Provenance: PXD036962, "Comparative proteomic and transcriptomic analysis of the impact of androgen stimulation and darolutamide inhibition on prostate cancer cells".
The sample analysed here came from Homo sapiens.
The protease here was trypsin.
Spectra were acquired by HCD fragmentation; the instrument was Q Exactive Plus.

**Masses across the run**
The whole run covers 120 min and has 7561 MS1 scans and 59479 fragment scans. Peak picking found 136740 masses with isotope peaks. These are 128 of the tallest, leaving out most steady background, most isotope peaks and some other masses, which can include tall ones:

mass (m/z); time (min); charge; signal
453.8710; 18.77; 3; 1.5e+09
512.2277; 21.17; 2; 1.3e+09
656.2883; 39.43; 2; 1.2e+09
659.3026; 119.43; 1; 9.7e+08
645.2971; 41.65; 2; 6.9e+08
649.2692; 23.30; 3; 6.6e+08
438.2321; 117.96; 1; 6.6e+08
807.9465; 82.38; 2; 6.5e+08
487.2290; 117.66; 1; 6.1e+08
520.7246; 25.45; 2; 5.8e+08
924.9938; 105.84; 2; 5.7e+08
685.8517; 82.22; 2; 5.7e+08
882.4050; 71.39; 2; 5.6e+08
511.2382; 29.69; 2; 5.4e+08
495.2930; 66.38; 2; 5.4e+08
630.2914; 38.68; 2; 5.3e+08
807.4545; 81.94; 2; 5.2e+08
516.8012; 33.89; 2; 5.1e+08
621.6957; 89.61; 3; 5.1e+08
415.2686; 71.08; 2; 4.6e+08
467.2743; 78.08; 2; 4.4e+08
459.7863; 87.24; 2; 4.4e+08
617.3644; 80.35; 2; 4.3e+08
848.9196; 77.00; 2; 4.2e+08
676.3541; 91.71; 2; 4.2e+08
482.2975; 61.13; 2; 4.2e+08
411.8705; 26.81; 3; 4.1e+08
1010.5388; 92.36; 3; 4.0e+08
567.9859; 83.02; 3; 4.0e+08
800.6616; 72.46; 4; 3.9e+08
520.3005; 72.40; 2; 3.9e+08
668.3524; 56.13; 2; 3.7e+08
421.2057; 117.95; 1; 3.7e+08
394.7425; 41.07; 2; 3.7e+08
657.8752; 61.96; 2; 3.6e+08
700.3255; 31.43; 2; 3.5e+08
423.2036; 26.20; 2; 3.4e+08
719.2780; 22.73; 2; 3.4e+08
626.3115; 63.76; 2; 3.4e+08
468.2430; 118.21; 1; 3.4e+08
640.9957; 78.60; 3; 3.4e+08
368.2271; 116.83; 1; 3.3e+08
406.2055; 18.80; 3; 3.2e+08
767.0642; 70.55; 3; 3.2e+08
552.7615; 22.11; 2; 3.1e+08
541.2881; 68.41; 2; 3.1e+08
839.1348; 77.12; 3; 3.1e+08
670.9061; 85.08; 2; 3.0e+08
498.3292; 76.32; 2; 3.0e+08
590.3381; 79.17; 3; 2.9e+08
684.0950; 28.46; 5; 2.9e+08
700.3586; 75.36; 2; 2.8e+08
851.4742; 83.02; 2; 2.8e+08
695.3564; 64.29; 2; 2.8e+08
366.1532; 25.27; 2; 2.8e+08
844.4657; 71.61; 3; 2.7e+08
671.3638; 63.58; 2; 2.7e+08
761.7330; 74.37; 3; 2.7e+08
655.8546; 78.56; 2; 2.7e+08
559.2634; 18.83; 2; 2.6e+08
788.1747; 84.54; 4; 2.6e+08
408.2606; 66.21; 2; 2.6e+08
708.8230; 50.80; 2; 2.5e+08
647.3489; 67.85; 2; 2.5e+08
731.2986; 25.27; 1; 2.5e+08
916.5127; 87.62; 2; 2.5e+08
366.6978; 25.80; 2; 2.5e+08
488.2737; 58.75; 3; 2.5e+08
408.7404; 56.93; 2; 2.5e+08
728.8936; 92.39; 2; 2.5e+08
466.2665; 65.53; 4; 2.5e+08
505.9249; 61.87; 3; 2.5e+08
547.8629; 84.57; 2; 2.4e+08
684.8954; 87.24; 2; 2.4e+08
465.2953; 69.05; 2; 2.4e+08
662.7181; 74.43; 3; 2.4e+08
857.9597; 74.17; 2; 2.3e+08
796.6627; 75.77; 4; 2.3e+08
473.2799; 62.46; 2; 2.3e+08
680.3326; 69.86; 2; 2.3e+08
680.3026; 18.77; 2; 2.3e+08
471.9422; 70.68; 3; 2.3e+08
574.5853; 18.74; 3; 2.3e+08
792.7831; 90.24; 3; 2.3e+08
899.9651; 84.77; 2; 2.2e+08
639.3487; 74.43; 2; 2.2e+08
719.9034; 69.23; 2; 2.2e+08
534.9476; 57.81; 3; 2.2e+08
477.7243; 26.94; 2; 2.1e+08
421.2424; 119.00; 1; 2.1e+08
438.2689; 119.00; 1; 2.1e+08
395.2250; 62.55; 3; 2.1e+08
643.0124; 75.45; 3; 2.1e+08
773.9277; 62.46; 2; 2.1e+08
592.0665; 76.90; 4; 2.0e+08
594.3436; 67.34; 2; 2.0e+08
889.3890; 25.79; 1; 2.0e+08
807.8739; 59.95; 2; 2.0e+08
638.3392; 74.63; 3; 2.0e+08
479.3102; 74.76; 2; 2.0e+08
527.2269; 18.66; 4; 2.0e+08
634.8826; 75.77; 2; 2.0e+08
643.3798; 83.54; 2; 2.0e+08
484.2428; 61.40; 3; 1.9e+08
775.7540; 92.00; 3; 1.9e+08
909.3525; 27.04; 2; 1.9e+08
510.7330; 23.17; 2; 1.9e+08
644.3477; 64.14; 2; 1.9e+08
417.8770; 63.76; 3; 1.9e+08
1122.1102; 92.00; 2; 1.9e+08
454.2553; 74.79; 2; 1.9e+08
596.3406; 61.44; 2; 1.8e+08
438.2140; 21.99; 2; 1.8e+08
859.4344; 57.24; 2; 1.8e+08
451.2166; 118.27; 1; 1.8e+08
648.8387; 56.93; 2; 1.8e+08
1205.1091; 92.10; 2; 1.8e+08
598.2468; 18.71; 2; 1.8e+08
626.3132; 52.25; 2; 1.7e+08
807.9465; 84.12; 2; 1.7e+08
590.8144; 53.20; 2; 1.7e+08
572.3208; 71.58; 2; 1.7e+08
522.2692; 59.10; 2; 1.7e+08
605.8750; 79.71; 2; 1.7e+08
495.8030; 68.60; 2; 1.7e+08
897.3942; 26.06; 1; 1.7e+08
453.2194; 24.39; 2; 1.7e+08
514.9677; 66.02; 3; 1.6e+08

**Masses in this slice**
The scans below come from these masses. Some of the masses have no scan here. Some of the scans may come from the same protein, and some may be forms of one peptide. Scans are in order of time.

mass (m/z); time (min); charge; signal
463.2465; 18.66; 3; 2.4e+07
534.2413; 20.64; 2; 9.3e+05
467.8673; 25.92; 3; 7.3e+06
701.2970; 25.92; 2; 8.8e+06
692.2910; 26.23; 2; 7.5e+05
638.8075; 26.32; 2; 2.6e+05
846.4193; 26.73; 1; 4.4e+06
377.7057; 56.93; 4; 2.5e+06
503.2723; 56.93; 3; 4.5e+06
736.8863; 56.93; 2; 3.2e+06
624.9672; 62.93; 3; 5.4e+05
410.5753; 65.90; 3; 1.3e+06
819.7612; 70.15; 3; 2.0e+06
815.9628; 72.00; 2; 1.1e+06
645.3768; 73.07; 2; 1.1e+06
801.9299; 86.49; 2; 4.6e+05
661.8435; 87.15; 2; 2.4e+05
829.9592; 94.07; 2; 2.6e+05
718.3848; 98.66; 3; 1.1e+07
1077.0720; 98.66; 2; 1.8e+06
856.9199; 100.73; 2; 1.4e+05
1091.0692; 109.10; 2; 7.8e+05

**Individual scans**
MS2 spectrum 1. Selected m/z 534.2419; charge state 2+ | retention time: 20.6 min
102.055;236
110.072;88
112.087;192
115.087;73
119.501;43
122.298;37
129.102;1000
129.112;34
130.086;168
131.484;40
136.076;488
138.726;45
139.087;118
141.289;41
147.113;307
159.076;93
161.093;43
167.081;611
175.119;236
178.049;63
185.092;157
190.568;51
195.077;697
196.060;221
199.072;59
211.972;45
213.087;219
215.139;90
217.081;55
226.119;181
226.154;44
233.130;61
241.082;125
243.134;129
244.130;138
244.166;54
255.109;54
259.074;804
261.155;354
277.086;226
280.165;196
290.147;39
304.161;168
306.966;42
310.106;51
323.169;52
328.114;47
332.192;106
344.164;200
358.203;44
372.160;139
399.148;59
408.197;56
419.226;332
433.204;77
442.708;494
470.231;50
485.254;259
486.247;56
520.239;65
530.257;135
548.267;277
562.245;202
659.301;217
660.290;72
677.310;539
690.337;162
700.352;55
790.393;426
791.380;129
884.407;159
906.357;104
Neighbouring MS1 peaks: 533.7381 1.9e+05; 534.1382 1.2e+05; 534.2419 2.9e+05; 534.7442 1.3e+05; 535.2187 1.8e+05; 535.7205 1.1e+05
Matched peaks:
102.06,a(1)
129.10,y(1)-H2O
130.09,y(1)-NH3
147.11,y(1)
213.09,b(2)-CH4SO
244.13,y(2)-NH3
259.07,b(2)-H2O
261.16,y(2)
277.09,b(2)
332.19,y(3)
372.16,b(3)-H2O
419.23,y(4)
530.26,y(5)-H2O
548.27,y(5)
659.30,y(6)-H2O
660.29,y(6)-NH3
677.31,y(6)
790.39,y(7)
Likeliest peptide: EM[Oxidation]IEESANK selected as M+1, high, 99%
Protein: Cell division control protein 45 homolog (CDC45, O75419)

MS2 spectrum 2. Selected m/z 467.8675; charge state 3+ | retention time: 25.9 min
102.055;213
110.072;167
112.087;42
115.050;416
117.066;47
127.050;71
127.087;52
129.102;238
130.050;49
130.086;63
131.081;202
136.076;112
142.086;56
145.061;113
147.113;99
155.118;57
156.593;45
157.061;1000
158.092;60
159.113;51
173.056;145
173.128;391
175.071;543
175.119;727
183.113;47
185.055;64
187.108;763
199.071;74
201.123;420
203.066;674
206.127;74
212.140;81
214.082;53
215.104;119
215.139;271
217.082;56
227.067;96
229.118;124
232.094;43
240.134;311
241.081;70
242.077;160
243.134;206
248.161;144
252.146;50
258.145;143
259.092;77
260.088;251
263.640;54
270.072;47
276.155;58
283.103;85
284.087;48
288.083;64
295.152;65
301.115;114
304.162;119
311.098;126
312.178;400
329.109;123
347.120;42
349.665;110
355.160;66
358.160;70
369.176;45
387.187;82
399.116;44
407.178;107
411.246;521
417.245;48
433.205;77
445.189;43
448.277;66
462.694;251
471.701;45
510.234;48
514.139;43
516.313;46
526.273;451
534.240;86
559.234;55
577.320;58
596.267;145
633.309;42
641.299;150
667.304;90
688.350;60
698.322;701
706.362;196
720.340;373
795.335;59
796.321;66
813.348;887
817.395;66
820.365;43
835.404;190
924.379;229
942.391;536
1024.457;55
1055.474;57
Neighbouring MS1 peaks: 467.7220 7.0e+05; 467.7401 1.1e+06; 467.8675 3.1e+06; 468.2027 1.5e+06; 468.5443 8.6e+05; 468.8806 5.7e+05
Matched peaks:
102.06,immonium E
110.07,immonium H
112.09,immonium R-NH3
117.07,int(GS-CO)
127.05,int(GS-H2O)
145.06,int(GS)
156.59,y(2)^2
158.09,y(1)-NH3
173.06,int(DG)
173.13,int(SL-CO)
175.07,a(2)
175.12,y(1)
183.11,int(SL-H2O)
185.06,b(2)-H2O
187.11,int(DV-CO)
201.12,int(SL)
203.07,b(2)
206.13,y(3)^2
215.10,int(DV)
215.14,int(LE-CO)
232.09,a(3)
240.13,int(GSL-H2O)
242.08,b(3)-H2O
243.13,int(LE)
258.15,int(GSL)
260.09,b(3)
263.64,y(4)^2
288.08,int(DGD)
295.15,y(2)-NH3
312.18,y(2)
329.11,b(4)-H2O
347.12,b(4)
349.67,y(6)^2
358.16,int(LED)
387.19,int(GSLE)
407.18,y(7)^2
411.25,y(3)
445.19,int(SLED)
462.69,y(8)-H2O^2
471.70,y(8)^2
526.27,y(4)
641.30,y(5)
698.32,y(6)
795.34,y(7)-H2O
796.32,y(7)-NH3
813.35,y(7)
924.38,y(8)-H2O
942.39,y(8)
1055.47,y(9)
Likeliest peptide: SDGSLEDGDDVHR, high, 99%
Protein: Serine incorporator 1 (SERINC1, Q9NRX5)

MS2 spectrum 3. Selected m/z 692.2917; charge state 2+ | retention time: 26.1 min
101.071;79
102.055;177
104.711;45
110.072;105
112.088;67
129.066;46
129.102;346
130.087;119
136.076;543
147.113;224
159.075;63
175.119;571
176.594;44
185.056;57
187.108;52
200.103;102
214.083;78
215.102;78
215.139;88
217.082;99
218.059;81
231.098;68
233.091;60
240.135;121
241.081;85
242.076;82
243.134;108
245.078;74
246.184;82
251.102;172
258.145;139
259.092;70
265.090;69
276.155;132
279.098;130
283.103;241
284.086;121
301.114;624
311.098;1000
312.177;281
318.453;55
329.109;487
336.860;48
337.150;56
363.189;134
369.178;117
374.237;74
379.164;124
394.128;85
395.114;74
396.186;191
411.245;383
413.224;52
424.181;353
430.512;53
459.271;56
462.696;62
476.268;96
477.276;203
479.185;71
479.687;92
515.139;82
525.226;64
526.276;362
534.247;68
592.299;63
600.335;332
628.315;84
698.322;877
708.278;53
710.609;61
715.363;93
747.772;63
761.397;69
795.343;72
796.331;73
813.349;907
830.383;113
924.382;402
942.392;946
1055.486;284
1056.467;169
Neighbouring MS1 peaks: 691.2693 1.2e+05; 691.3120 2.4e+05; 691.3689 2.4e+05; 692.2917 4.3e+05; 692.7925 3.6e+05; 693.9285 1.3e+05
Against scan 2, the neutral mass is about 18.01 Da lighter. Recurring here: scan 2's y(1), y(2), y(3), y(4), y(6), y(7), y(8) and y(9). Shifted by that mass: that scan's b(2) to 185.06, b(3) to 242.08, b(4) to 329.11.
Matched peaks:
102.06,immonium E
110.07,immonium H
112.09,immonium R-NH3
175.12,y(1)
185.06,b(2)
187.11,int(DV-CO)
214.08,a(3)
215.10,int(DV)
215.14,int(LE-CO)
217.08,int(ED-CO)
240.14,int(GSL-H2O)
242.08,b(3)
243.13,int(LE)
245.08,int(ED)
258.15,int(GSL)
301.11,a(4)
311.10,b(4)-H2O
312.18,y(2)
329.11,b(4)
411.25,y(3)
424.18,b(5)-H2O
462.70,y(8)-H2O^2
526.28,y(4)
698.32,y(6)
795.34,y(7)-H2O
796.33,y(7)-NH3
813.35,y(7)
924.38,y(8)-H2O
942.39,y(8)
1055.49,y(9)
Likeliest peptide: SD[Dehydrated]GSLEDGDDVHR, medium, 65%; S[Dehydrated]DGSLEDGDDVHR, very low, 20%
The fragments leave the site open.
Protein: Serine incorporator 1 (SERINC1, Q9NRX5)

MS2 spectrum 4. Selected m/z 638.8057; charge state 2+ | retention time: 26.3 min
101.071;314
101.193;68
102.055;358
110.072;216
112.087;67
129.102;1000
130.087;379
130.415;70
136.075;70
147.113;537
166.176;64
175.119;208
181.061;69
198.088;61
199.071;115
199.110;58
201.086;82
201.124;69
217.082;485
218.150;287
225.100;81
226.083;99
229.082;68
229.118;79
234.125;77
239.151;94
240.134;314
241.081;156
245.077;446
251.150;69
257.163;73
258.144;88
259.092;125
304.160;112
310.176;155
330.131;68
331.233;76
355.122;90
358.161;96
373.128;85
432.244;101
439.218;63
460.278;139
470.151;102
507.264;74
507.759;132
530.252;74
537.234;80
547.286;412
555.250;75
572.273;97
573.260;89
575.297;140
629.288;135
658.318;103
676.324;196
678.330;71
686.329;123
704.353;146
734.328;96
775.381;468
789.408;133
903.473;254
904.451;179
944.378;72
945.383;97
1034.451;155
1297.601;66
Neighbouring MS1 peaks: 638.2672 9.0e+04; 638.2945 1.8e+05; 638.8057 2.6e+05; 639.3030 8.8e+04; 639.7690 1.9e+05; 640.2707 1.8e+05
Matched peaks:
101.07,immonium Q
102.06,immonium E
129.10,y(1)-H2O
130.09,y(1)-NH3
147.11,y(1)
201.12,y(2)-NH3
217.08,a(2)
218.15,y(2)
245.08,b(2)
331.23,y(3)
355.12,b(3)-H2O
358.16,int(DEL)
373.13,b(3)
460.28,y(4)
507.26,y(9)-H2O^2
507.76,y(9)-NH3^2
555.25,b(5)-NH3
572.27,b(5)
575.30,y(5)
686.33,y(6)-H2O
704.35,y(6)
775.38,y(7)
903.47,y(8)
945.38,b(8)
Likeliest peptide: DEQKAEDELAK selected as M+1, high, 99%
Protein: Calmodulin-regulated spectrin-associated protein 1 (CAMSAP1, Q5T5Y3)

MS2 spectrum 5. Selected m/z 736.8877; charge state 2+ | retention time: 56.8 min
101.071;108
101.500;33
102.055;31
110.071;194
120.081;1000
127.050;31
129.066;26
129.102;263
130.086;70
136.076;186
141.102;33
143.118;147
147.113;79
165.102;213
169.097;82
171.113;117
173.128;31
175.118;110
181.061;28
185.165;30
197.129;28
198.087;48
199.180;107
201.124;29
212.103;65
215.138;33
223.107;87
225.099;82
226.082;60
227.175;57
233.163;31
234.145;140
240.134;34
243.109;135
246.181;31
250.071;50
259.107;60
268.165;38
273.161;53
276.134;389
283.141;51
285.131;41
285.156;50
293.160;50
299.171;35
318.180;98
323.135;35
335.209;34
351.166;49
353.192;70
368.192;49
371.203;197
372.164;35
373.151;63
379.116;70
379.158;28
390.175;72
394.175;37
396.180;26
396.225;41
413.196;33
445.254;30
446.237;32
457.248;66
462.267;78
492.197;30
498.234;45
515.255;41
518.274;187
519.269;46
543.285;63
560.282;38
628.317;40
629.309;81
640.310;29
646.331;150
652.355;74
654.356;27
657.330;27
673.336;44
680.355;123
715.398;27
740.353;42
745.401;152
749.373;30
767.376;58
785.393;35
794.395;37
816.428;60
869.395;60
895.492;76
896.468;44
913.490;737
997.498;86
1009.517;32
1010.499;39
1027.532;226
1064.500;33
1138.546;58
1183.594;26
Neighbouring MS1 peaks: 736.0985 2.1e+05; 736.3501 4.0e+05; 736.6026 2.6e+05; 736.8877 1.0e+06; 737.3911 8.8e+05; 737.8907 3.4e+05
Matched peaks:
101.07,immonium Q
110.07,immonium H
120.08,immonium F
129.10,y(1)-H2O
130.09,y(1)-NH3
141.10,int(PA-CO)
143.12,a(2)
147.11,y(1)
169.10,int(PA)
171.11,b(2)
212.10,int(NP)
225.10,int(HS)
234.15,y(2)
243.11,int(QN)
268.17,int(PAV)
276.13,int(FQ)
283.14,int(NPA)
299.17,int(AVQ)
318.18,b(3)
353.19,y(3)-H2O
371.20,y(3)
372.16,int(FHS)
390.18,int(FQN)
396.23,int(PAVQ)
413.20,int(QFH)
446.24,b(4)
457.25,y(8)^2
518.27,y(4)
560.28,b(5)
628.32,y(5)-H2O
629.31,y(5)-NH3
640.31,b(6)-NH3
646.33,y(5)
657.33,b(6)
680.36,int(PAVQFH)
745.40,y(6)
896.47,y(8)-NH3
913.49,y(8)
1009.52,y(9)-H2O
1010.50,y(9)-NH3
1027.53,y(9)
Likeliest peptide: GLFQNPAVQFHSK, high, 99%
Protein: FAD synthase (FLAD1, Q8NFF5)

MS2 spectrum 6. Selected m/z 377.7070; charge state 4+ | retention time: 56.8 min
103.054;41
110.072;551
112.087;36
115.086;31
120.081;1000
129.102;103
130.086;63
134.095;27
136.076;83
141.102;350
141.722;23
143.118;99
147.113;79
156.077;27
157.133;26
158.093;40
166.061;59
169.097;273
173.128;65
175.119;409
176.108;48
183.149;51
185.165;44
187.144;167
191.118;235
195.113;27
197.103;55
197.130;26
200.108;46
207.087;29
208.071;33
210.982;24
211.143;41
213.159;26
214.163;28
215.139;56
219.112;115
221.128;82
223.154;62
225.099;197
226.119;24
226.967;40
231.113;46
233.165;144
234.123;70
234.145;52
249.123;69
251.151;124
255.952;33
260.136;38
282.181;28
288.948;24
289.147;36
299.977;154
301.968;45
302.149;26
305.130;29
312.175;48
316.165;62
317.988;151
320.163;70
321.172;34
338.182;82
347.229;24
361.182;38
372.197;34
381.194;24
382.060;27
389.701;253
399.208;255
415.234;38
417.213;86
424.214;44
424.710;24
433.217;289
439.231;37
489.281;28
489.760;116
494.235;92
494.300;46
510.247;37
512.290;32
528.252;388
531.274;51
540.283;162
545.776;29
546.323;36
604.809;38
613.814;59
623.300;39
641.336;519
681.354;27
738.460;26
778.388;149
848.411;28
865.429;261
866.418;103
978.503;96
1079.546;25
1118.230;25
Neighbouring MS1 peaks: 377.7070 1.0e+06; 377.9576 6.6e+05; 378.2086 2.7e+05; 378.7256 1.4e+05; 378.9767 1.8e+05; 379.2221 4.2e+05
Matched peaks:
110.07,immonium H
112.09,immonium R-NH3
120.08,immonium F
141.10,int(PA-CO)
158.09,y(1)-NH3
169.10,int(PA)
175.12,y(1)
183.15,a(2)
187.14,int(TL-CO)
191.12,int(AF-CO)
197.10,int(SH-CO)
197.13,int(TL-H2O)
200.11,y(3)^2
207.09,int(SH-H2O)
211.14,b(2)
215.14,int(TL)
219.11,int(AF)
221.13,int(FT-CO)
223.15,int(HL-CO)
225.10,int(SH)
231.11,int(FT-H2O)
249.12,int(FT)
251.15,int(HL)
260.14,y(6)^3
282.18,b(3)
289.15,y(7)^3
312.18,y(2)
316.17,int(PAF)
321.17,y(5)^2
338.18,int(LSH)
381.19,y(3)-H2O
389.70,y(6)^2
399.21,y(3)
417.21,int(PAFT)
424.21,y(7)-H2O^2
433.22,y(7)^2
439.23,int(TLSH)
489.76,y(8)^2
510.25,y(4)-H2O
512.29,b(5)-H2O
528.25,y(4)
531.27,y(9)-H2O^2
540.28,y(9)^2
604.81,y(10)-H2O^2
613.81,y(10)^2
641.34,y(5)
778.39,y(6)
848.41,y(7)-NH3
865.43,y(7)
978.50,y(8)
1079.55,y(9)
Likeliest peptide: LPAFTLSHLESHR, high, 99%
Protein: BOS complex subunit NCLN (NCLN, Q969V3)

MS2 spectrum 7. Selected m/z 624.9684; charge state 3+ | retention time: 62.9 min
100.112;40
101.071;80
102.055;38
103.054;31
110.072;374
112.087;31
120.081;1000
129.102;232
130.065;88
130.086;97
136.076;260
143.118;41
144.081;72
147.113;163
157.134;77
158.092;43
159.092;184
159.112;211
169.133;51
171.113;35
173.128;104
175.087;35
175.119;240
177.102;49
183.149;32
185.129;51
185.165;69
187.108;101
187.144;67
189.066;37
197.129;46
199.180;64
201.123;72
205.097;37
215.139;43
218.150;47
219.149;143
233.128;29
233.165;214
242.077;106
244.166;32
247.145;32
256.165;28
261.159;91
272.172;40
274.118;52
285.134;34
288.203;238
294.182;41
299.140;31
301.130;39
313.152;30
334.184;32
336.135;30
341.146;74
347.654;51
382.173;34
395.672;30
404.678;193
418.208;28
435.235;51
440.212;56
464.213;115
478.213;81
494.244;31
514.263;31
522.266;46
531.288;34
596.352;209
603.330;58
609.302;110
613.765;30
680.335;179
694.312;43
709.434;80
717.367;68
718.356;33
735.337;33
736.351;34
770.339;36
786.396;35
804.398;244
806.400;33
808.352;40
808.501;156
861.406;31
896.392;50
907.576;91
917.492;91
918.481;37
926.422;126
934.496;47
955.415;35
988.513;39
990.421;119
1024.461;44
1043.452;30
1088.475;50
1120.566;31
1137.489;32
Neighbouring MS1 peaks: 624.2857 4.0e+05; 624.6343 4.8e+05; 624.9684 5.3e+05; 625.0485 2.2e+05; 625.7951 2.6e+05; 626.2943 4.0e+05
Matched peaks:
101.07,immonium Q
110.07,immonium H
112.09,immonium R-NH3
120.08,immonium F
158.09,y(1)-NH3
159.09,immonium W
175.12,y(1)
288.20,y(2)
347.65,b(6)^2
395.67,b(7)-H2O^2
404.68,b(7)^2
478.21,b(8)^2
514.26,y(4)-NH3
531.29,y(4)
717.37,y(5)
735.34,b(12)^2
786.40,y(6)-H2O
804.40,y(6)
808.35,b(7)
955.42,b(8)
Likeliest peptide: TGNHFHNFISWQDLR selected as M+1, high, 99%
Protein: Glycerol kinase 5 (GK5, Q6ZS86)

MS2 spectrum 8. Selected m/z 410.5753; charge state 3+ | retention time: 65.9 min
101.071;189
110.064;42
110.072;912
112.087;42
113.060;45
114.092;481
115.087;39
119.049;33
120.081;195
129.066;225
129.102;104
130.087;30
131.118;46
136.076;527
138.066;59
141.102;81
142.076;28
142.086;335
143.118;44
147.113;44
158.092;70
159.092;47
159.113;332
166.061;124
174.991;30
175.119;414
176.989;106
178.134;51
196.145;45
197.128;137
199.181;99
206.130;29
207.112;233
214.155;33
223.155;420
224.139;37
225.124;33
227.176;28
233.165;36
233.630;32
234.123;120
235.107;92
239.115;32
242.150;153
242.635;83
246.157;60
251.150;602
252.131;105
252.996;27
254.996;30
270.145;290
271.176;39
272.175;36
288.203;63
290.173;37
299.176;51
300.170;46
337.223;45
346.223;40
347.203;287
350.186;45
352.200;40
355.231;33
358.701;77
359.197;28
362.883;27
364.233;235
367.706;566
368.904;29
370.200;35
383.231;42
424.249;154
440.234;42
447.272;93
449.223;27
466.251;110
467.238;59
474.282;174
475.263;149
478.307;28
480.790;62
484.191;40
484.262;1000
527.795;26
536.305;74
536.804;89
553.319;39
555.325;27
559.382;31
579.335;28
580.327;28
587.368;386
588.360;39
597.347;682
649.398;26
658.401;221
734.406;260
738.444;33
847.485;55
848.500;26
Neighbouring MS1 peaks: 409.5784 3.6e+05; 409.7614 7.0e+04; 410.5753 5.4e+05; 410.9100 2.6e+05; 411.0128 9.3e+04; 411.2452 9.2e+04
Matched peaks:
101.07,immonium Q
110.07,immonium H
112.09,immonium R-NH3
114.09,a(1)
142.09,b(1)
158.09,y(1)-NH3
175.12,y(1)
199.18,int(IL-CO)
223.16,int(LH-CO)
227.18,int(IL)
233.63,y(4)-H2O^2
234.12,y(4)-NH3^2
239.12,int(HT)
242.15,a(2)
242.64,y(4)^2
246.16,y(2)
251.15,int(LH)
252.13,b(2)-H2O
270.15,b(2)
290.17,y(5)-H2O^2
299.18,y(5)^2
347.20,y(3)
352.20,int(IHT)
355.23,a(3)
358.70,y(6)-H2O^2
359.20,y(6)-NH3^2
364.23,int(ILH)
367.71,y(6)^2
383.23,b(3)
424.25,y(7)^2
466.25,y(4)-H2O
467.24,y(4)-NH3
478.31,b(4)-H2O
480.79,y(8)^2
484.26,y(4)
536.31,y(9)-NH3^2
536.80,y(9)-NH3^2+i
579.34,y(5)-H2O
597.35,y(5)
734.41,y(6)
847.49,y(7)
Likeliest peptide: [Formyl]-LQILHIHTAR, fairly high, 90%
Protein: Vesicle-fusing ATPase (NSF, P46459)

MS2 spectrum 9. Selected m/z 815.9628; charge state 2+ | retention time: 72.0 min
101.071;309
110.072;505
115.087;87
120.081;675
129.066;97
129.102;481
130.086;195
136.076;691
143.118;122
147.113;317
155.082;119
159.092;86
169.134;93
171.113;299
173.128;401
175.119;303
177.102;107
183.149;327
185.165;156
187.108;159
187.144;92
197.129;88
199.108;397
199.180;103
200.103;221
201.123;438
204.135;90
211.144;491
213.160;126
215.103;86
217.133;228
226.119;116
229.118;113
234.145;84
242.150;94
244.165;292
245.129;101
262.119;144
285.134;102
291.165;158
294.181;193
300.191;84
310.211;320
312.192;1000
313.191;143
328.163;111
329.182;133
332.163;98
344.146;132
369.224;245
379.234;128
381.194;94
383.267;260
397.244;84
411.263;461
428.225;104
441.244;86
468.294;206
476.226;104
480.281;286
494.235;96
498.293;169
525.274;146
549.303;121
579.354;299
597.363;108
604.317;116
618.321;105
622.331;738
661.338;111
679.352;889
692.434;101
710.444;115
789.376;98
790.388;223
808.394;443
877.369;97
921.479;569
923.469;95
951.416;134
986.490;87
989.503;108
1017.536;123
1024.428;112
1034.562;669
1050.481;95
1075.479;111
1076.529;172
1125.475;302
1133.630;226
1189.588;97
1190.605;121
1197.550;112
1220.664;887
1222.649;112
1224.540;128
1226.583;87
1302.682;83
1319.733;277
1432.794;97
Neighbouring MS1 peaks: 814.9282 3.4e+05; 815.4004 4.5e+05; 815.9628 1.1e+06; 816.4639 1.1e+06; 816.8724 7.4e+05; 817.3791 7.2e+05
Matched peaks:
110.07,immonium H
129.10,y(1)-H2O
130.09,y(1)-NH3
147.11,y(1)
155.08,int(GP)
171.11,a(2)
183.15,int(PL-CO)
185.17,int(LV-CO)
187.11,y(2)-NH3
199.11,b(2)
204.14,y(2)
211.14,int(PL)
213.16,int(LV)
291.17,y(3)
294.18,b(3)-H2O
300.19,int(LVS)
310.21,int(PLV)
312.19,b(3)
383.27,a(4)
397.24,int(PLVS)
411.26,b(4)
428.23,y(4)
476.23,int(PPHSG)
480.28,b(5)-H2O
498.29,b(5)
525.27,y(5)
579.35,b(6)-H2O
597.36,b(6)
604.32,y(6)-H2O
622.33,y(6)
661.34,y(7)-H2O
679.35,y(7)
692.43,b(7)-H2O
710.44,b(7)
790.39,y(8)-H2O
808.39,y(8)
921.48,y(9)
1017.54,y(10)-NH3
1034.56,y(10)
1133.63,y(11)
1220.66,y(12)
1319.73,y(13)
Likeliest peptide: TPLVSVLLEGPPHSGK, high, 99%
Protein: Vesicle-fusing ATPase (NSF, P46459)
Looks chimeric with: AGAQLLSSLSGYAYTK/2 at m/z 815.43, with b(2) 129.07, b(3) 200.10, b(4) 328.16, b(5) 441.24, y(7) 789.38, y(10) 1076.53

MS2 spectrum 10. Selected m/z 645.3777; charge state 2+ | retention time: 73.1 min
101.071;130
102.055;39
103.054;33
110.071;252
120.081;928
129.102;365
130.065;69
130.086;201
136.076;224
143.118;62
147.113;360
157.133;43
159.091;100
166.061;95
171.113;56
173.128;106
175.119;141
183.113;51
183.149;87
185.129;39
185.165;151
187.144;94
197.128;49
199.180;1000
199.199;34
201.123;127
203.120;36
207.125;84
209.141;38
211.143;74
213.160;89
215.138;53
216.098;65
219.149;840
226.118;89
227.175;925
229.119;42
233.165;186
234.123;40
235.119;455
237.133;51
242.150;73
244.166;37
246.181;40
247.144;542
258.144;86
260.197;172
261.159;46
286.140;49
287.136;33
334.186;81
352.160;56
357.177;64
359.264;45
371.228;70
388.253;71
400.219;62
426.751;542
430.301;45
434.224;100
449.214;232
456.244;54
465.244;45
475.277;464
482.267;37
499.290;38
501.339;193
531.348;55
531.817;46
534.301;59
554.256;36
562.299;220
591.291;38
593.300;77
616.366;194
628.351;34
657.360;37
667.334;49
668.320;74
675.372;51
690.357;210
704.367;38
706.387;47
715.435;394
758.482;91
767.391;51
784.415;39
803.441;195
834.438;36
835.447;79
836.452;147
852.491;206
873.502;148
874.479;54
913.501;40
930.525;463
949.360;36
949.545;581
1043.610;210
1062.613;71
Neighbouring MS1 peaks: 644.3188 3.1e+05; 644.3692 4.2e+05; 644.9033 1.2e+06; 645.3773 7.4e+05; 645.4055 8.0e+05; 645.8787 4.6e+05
Matched peaks:
120.08,immonium F
129.10,y(1)-H2O
130.09,y(1)-NH3
147.11,y(1)
219.15,a(2)
246.18,y(2)
247.14,b(2)
286.14,int(IGN[Deamidated])
287.14,int(NTA)
359.26,y(3)
371.23,y(7)-NH3^2
400.22,int(LNTA)
430.30,y(4)
531.35,y(5)
758.48,y(7)
873.50,y(8)
913.50,y(9)-NH3
930.53,y(9)
1043.61,y(10)
Likeliest peptide: VFIGN[Deamidated]LNTALVK, fairly high, 90%; VFIGN[Deamidated]LNTAIVK, very low, 5%
Leucine and isoleucine cannot be told apart here.
Protein: RNA-binding protein Raly (RALY, Q9UKM9) (or a close relative)

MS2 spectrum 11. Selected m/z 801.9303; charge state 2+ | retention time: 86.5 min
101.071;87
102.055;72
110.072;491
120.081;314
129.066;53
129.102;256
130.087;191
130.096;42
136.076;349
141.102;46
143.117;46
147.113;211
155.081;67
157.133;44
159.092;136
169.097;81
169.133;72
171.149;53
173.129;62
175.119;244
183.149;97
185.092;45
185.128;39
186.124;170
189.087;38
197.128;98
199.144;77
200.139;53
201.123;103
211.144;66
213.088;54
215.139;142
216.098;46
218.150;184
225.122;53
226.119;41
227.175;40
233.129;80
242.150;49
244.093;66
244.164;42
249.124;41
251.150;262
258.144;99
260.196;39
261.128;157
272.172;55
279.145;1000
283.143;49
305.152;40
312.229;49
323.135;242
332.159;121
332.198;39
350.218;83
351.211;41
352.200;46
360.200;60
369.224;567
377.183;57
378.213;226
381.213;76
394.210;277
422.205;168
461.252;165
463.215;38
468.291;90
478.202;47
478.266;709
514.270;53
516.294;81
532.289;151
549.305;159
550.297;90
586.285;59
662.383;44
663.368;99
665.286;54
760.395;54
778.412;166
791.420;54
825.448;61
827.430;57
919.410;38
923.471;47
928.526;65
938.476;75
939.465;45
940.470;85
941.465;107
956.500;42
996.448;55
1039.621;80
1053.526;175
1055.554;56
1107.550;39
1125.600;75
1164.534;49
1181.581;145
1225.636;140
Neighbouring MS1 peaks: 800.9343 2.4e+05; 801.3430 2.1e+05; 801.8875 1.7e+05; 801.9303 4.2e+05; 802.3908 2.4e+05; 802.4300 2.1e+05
Matched peaks:
110.07,immonium H
129.10,y(1)-H2O
130.09,y(1)-NH3
136.08,immonium Y
141.10,int(AP-CO)
147.11,y(1)
157.13,int(AL-CO)
169.10,int(AP)
185.13,int(AL)
200.14,y(2)-H2O
201.12,y(2)-NH3
218.15,y(2)
251.15,a(2)
279.15,b(2)
332.16,int(APY)
350.22,a(3)
360.20,b(3)-H2O
378.21,b(3)
381.21,y(3)
461.25,b(4)-H2O
463.22,int(ALDY)
478.27,y(4)
532.29,b(5)-H2O
549.31,y(5)
550.30,b(5)
662.38,y(6)
760.40,b(7)-H2O
778.41,b(7)
825.45,y(7)
923.47,b(8)-H2O
940.47,y(8)
941.47,b(8)
1107.55,y(10)-NH3
1125.60,b(10)
1225.64,y(11)
Likeliest peptide: [Formyl]-LHVTALDYLAPYAK, fairly high, 90%
Protein: 60S ribosome subunit biogenesis protein NIP7 homolog (NIP7, Q9Y221)

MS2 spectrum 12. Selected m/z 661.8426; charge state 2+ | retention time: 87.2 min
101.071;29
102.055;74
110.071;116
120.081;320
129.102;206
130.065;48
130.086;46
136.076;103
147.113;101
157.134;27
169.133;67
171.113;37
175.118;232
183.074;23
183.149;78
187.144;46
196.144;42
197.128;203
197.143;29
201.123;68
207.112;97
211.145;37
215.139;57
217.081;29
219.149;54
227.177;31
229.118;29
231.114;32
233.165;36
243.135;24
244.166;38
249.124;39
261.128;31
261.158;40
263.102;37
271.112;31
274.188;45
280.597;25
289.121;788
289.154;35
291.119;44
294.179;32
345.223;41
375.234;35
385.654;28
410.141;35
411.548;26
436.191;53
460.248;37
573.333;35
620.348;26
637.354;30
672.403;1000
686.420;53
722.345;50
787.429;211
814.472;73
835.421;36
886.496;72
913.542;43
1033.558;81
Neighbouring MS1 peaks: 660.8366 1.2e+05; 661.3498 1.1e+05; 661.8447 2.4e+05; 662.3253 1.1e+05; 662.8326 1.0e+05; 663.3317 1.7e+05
Matched peaks:
101.07,immonium Q
120.08,immonium F
175.12,y(1)
263.10,b(2)
345.22,y(3)
460.25,y(4)
573.33,y(5)
686.42,y(6)
814.47,y(7)
913.54,y(8)
Likeliest peptide: FDM[Oxidation]VQLIDVAR, high, 99%
Protein: Serine/threonine-protein kinase A-Raf (ARAF, P10398)

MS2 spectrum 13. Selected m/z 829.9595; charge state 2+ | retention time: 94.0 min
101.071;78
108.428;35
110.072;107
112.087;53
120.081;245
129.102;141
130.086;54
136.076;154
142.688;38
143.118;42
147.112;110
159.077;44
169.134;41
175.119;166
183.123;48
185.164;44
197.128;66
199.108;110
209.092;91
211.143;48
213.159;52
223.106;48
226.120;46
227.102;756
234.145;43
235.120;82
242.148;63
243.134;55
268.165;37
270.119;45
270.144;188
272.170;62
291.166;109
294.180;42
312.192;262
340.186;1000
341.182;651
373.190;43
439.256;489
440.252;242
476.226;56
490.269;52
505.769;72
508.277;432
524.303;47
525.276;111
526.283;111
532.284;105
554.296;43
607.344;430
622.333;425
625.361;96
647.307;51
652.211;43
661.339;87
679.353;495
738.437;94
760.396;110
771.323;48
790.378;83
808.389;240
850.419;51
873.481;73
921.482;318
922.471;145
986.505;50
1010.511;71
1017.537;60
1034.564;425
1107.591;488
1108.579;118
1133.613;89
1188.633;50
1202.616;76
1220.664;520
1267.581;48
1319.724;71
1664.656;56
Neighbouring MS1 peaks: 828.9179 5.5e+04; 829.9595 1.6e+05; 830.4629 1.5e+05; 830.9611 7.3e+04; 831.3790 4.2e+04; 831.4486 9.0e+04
Relative to scan 9, this peptide measures about 27.99 Da heavier. Recurring here: scan 9's y(6), y(7), y(8), y(9), y(10), y(11), y(12) and y(13). Moved by the same mass: scan 9's b(2) to 227.10, b(3) to 340.19, b(4) to 439.26, b(5) to 526.28, b(6) to 625.36.
Matched peaks:
110.07,immonium H
129.10,y(1)-H2O
130.09,y(1)-NH3
147.11,y(1)
185.16,int(LV-CO)
199.11,a(2)
209.09,b(2)-H2O
211.14,int(PL)
213.16,int(LV)
227.10,b(2)
235.12,int(PH)
243.13,int(LE)
291.17,y(3)
312.19,a(3)
340.19,b(3)
439.26,b(4)
476.23,int(PPHSG)
508.28,b(5)-H2O
525.28,y(5)
526.28,b(5)
607.34,b(6)-H2O
622.33,y(6)
625.36,b(6)
661.34,y(7)-H2O
679.35,y(7)
738.44,b(7)
790.38,y(8)-H2O
808.39,y(8)
921.48,y(9)
1017.54,y(10)-NH3
1034.56,y(10)
1133.61,y(11)
1220.66,y(12)
1319.72,y(13)
Likeliest peptide: [Formyl]-TPLVSVLLEGPPHSGK, fairly high, 90%
Protein: Vesicle-fusing ATPase (NSF, P46459)

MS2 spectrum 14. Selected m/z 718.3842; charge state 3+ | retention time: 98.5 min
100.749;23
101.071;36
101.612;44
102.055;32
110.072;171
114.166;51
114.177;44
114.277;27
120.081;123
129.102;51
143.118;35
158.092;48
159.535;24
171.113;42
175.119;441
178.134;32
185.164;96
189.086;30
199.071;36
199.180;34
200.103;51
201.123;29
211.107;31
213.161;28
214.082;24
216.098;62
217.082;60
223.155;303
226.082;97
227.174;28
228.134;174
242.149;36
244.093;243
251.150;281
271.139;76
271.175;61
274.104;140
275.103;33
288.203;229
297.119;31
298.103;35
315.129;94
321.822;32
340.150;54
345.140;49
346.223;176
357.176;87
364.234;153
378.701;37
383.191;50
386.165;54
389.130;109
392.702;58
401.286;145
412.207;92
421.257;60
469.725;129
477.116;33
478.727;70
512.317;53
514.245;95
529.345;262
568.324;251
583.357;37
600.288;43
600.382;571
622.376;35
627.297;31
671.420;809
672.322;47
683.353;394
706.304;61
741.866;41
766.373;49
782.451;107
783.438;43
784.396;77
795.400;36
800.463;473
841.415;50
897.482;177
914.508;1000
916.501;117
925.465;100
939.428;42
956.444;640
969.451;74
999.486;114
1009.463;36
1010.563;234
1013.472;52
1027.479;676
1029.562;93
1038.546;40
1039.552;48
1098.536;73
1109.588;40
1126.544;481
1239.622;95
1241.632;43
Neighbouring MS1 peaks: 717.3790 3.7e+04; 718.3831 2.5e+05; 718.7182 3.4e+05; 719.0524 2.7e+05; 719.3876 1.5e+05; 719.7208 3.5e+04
Matched peaks:
101.07,immonium Q
102.06,immonium E
110.07,immonium H
120.08,immonium F
143.12,int(LG-CO)
158.09,y(1)-NH3
171.11,int(LG)
175.12,y(1)
185.16,int(VL-CO)
189.09,int(DT-CO)
199.07,int(DT-H2O)
199.18,int(IL-CO)
200.10,int(AQ)
213.16,int(VL)
216.10,int(NE-CO)
217.08,int(DT)
223.16,a(2)
226.08,int(NE-H2O)
227.17,int(IL)
228.13,int(LN)
242.15,int(QI)
244.09,int(NE)
251.15,b(2)
271.14,int(AAQ)
271.18,y(2)-NH3
274.10,int(DTG)
288.20,y(2)
297.12,int(NEA-H2O)
315.13,int(NEA)
345.14,int(TGDA)
346.22,b(3)-H2O
357.18,int(LNE)
364.23,b(3)
386.17,int(NEAA)
389.13,int(DTGD)
392.70,b(7)^2
401.29,y(3)
412.21,b(8)-H2O^2
421.26,b(4)
469.73,b(9)-H2O^2
478.73,b(9)^2
512.32,y(4)-NH3
514.25,b(10)^2
529.35,y(4)
568.32,b(5)
583.36,y(5)-NH3
600.38,y(5)
671.42,y(6)
683.35,b(6)
741.87,b(14)^2
782.45,y(7)-H2O
783.44,y(7)-NH3
784.40,b(7)
800.46,y(7)
841.42,b(8)
897.48,y(8)-NH3
914.51,y(8)
956.44,b(9)
999.49,a(10)
1009.46,b(10)-H2O
1010.56,y(9)-NH3
1027.48,b(10)
1126.54,b(11)
1239.62,b(12)
Likeliest peptide: HILGFDTGDAVLNEAAQILR, high, 99%
Protein: RNA transcription, translation and transport factor protein (RTRAF, Q9Y224)

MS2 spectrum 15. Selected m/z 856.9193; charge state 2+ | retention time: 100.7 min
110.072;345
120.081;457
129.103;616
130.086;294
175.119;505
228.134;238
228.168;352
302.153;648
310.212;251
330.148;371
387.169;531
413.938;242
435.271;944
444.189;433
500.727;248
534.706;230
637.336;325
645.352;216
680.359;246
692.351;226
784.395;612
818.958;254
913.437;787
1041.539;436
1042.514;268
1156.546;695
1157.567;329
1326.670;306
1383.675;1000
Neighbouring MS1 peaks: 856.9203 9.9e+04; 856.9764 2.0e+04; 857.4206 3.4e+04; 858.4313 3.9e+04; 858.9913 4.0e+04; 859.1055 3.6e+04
Matched peaks:
120.08,immonium F
175.12,y(1)
228.13,int(GIG)
302.15,a(3)
330.15,b(3)
387.17,b(4)
435.27,y(3)
444.19,b(5)
637.34,y(5)
692.35,y(12)^2
784.40,y(6)
913.44,y(7)
1041.54,y(8)
1156.55,y(9)
1326.67,y(11)
1383.68,y(12)
Likeliest peptide: [Formyl]-MGIGGLDKEFSDIFR, fairly high, 90%
Protein: Vesicle-fusing ATPase (NSF, P46459)

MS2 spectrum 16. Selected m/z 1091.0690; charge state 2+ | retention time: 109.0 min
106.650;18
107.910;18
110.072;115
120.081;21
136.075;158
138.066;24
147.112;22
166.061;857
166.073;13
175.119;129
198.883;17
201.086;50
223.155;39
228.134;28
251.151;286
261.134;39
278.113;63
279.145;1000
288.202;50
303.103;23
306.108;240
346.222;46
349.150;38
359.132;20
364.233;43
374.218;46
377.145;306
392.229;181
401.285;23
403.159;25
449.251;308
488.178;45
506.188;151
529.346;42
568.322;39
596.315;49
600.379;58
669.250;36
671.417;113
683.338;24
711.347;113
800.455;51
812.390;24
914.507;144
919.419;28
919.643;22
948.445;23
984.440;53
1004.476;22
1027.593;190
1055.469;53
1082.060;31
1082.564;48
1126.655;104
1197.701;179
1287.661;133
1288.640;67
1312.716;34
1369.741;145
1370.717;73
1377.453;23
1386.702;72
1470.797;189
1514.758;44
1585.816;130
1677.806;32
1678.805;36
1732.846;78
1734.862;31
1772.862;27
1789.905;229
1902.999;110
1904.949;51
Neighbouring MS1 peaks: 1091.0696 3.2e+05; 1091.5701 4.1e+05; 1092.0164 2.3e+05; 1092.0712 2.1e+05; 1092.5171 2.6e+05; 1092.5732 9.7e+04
Relative to scan 14, this peptide measures about 27.99 Da heavier. The peaks in common include scan 14's y(1), y(2), y(3), y(4), y(5), y(6), y(7) and y(8). Moved by the same mass: that scan's b(2) to 279.15, b(3) to 392.23, b(4) to 449.25, b(5) to 596.32, b(6) to 711.35.
Matched peaks:
110.07,immonium H
120.08,immonium F
138.07,a(1)
166.06,b(1)
175.12,y(1)
201.09,int(EA)
228.13,int(LN)
251.15,a(2)
261.13,b(2)-H2O
279.15,b(2)
288.20,y(2)
364.23,a(3)
374.22,b(3)-H2O
392.23,b(3)
401.29,y(3)
449.25,b(4)
529.35,y(4)
568.32,a(5)
596.32,b(5)
600.38,y(5)
671.42,y(6)
711.35,b(6)
800.46,y(7)
812.39,b(7)
914.51,y(8)
984.44,b(9)
1027.59,y(9)
1055.47,b(10)
1082.06,precursor-H2O^2
1082.56,precursor-NH3^2
1126.66,y(10)
1197.70,y(11)
1312.72,y(12)
1369.74,y(13)
1470.80,y(14)
1585.82,y(15)
1772.86,y(17)-NH3
1789.91,y(17)
1903.00,y(18)
Likeliest peptide: [Formyl]-HILGFDTGDAVLNEAAQILR, fairly high, 90%
Protein: RNA transcription, translation and transport factor protein (RTRAF, Q9Y224)

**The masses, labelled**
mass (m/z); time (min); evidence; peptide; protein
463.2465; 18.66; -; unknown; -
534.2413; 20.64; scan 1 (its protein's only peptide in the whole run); EM[Oxidation]IEESANK selected as M+1; CDC45 (rests on one peptide)
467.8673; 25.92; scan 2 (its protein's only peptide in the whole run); SDGSLEDGDDVHR; SERINC1 (rests on one peptide)
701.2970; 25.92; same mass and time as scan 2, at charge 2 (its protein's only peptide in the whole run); SDGSLEDGDDVHR; SERINC1 (rests on one peptide)
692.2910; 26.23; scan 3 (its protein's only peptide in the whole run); SD[Dehydrated]GSLEDGDDVHR (site uncertain); SERINC1 (rests on one peptide)
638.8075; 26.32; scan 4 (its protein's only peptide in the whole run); DEQKAEDELAK selected as M+1; CAMSAP1 (rests on one peptide)
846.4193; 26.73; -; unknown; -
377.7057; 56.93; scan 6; LPAFTLSHLESHR; NCLN
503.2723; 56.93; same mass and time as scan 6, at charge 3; LPAFTLSHLESHR; NCLN
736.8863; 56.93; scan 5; GLFQNPAVQFHSK; FLAD1
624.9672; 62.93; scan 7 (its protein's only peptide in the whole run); TGNHFHNFISWQDLR selected as M+1; GK5 (rests on one peptide)
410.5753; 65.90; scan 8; [Formyl]-LQILHIHTAR; NSF
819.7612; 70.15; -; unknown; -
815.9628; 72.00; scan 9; TPLVSVLLEGPPHSGK; NSF
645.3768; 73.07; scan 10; VFIGN[Deamidated]LNTALVK; RALY (or a close relative)
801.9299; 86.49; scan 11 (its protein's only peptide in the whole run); [Formyl]-LHVTALDYLAPYAK; NIP7 (rests on one peptide)
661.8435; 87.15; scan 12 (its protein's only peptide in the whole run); FDM[Oxidation]VQLIDVAR; ARAF (rests on one peptide)
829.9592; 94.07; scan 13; [Formyl]-TPLVSVLLEGPPHSGK; NSF
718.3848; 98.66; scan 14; HILGFDTGDAVLNEAAQILR; RTRAF
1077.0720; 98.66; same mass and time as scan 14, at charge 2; HILGFDTGDAVLNEAAQILR; RTRAF
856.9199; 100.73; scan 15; [Formyl]-MGIGGLDKEFSDIFR; NSF
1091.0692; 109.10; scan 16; [Formyl]-HILGFDTGDAVLNEAAQILR; RTRAF

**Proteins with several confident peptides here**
- Scans 8, 9, 13 and 15: 3 peptides of Vesicle-fusing ATPase (NSF, P46459). These scans cover residues 218-232, 404-413 and 534-549 of its 744 residues.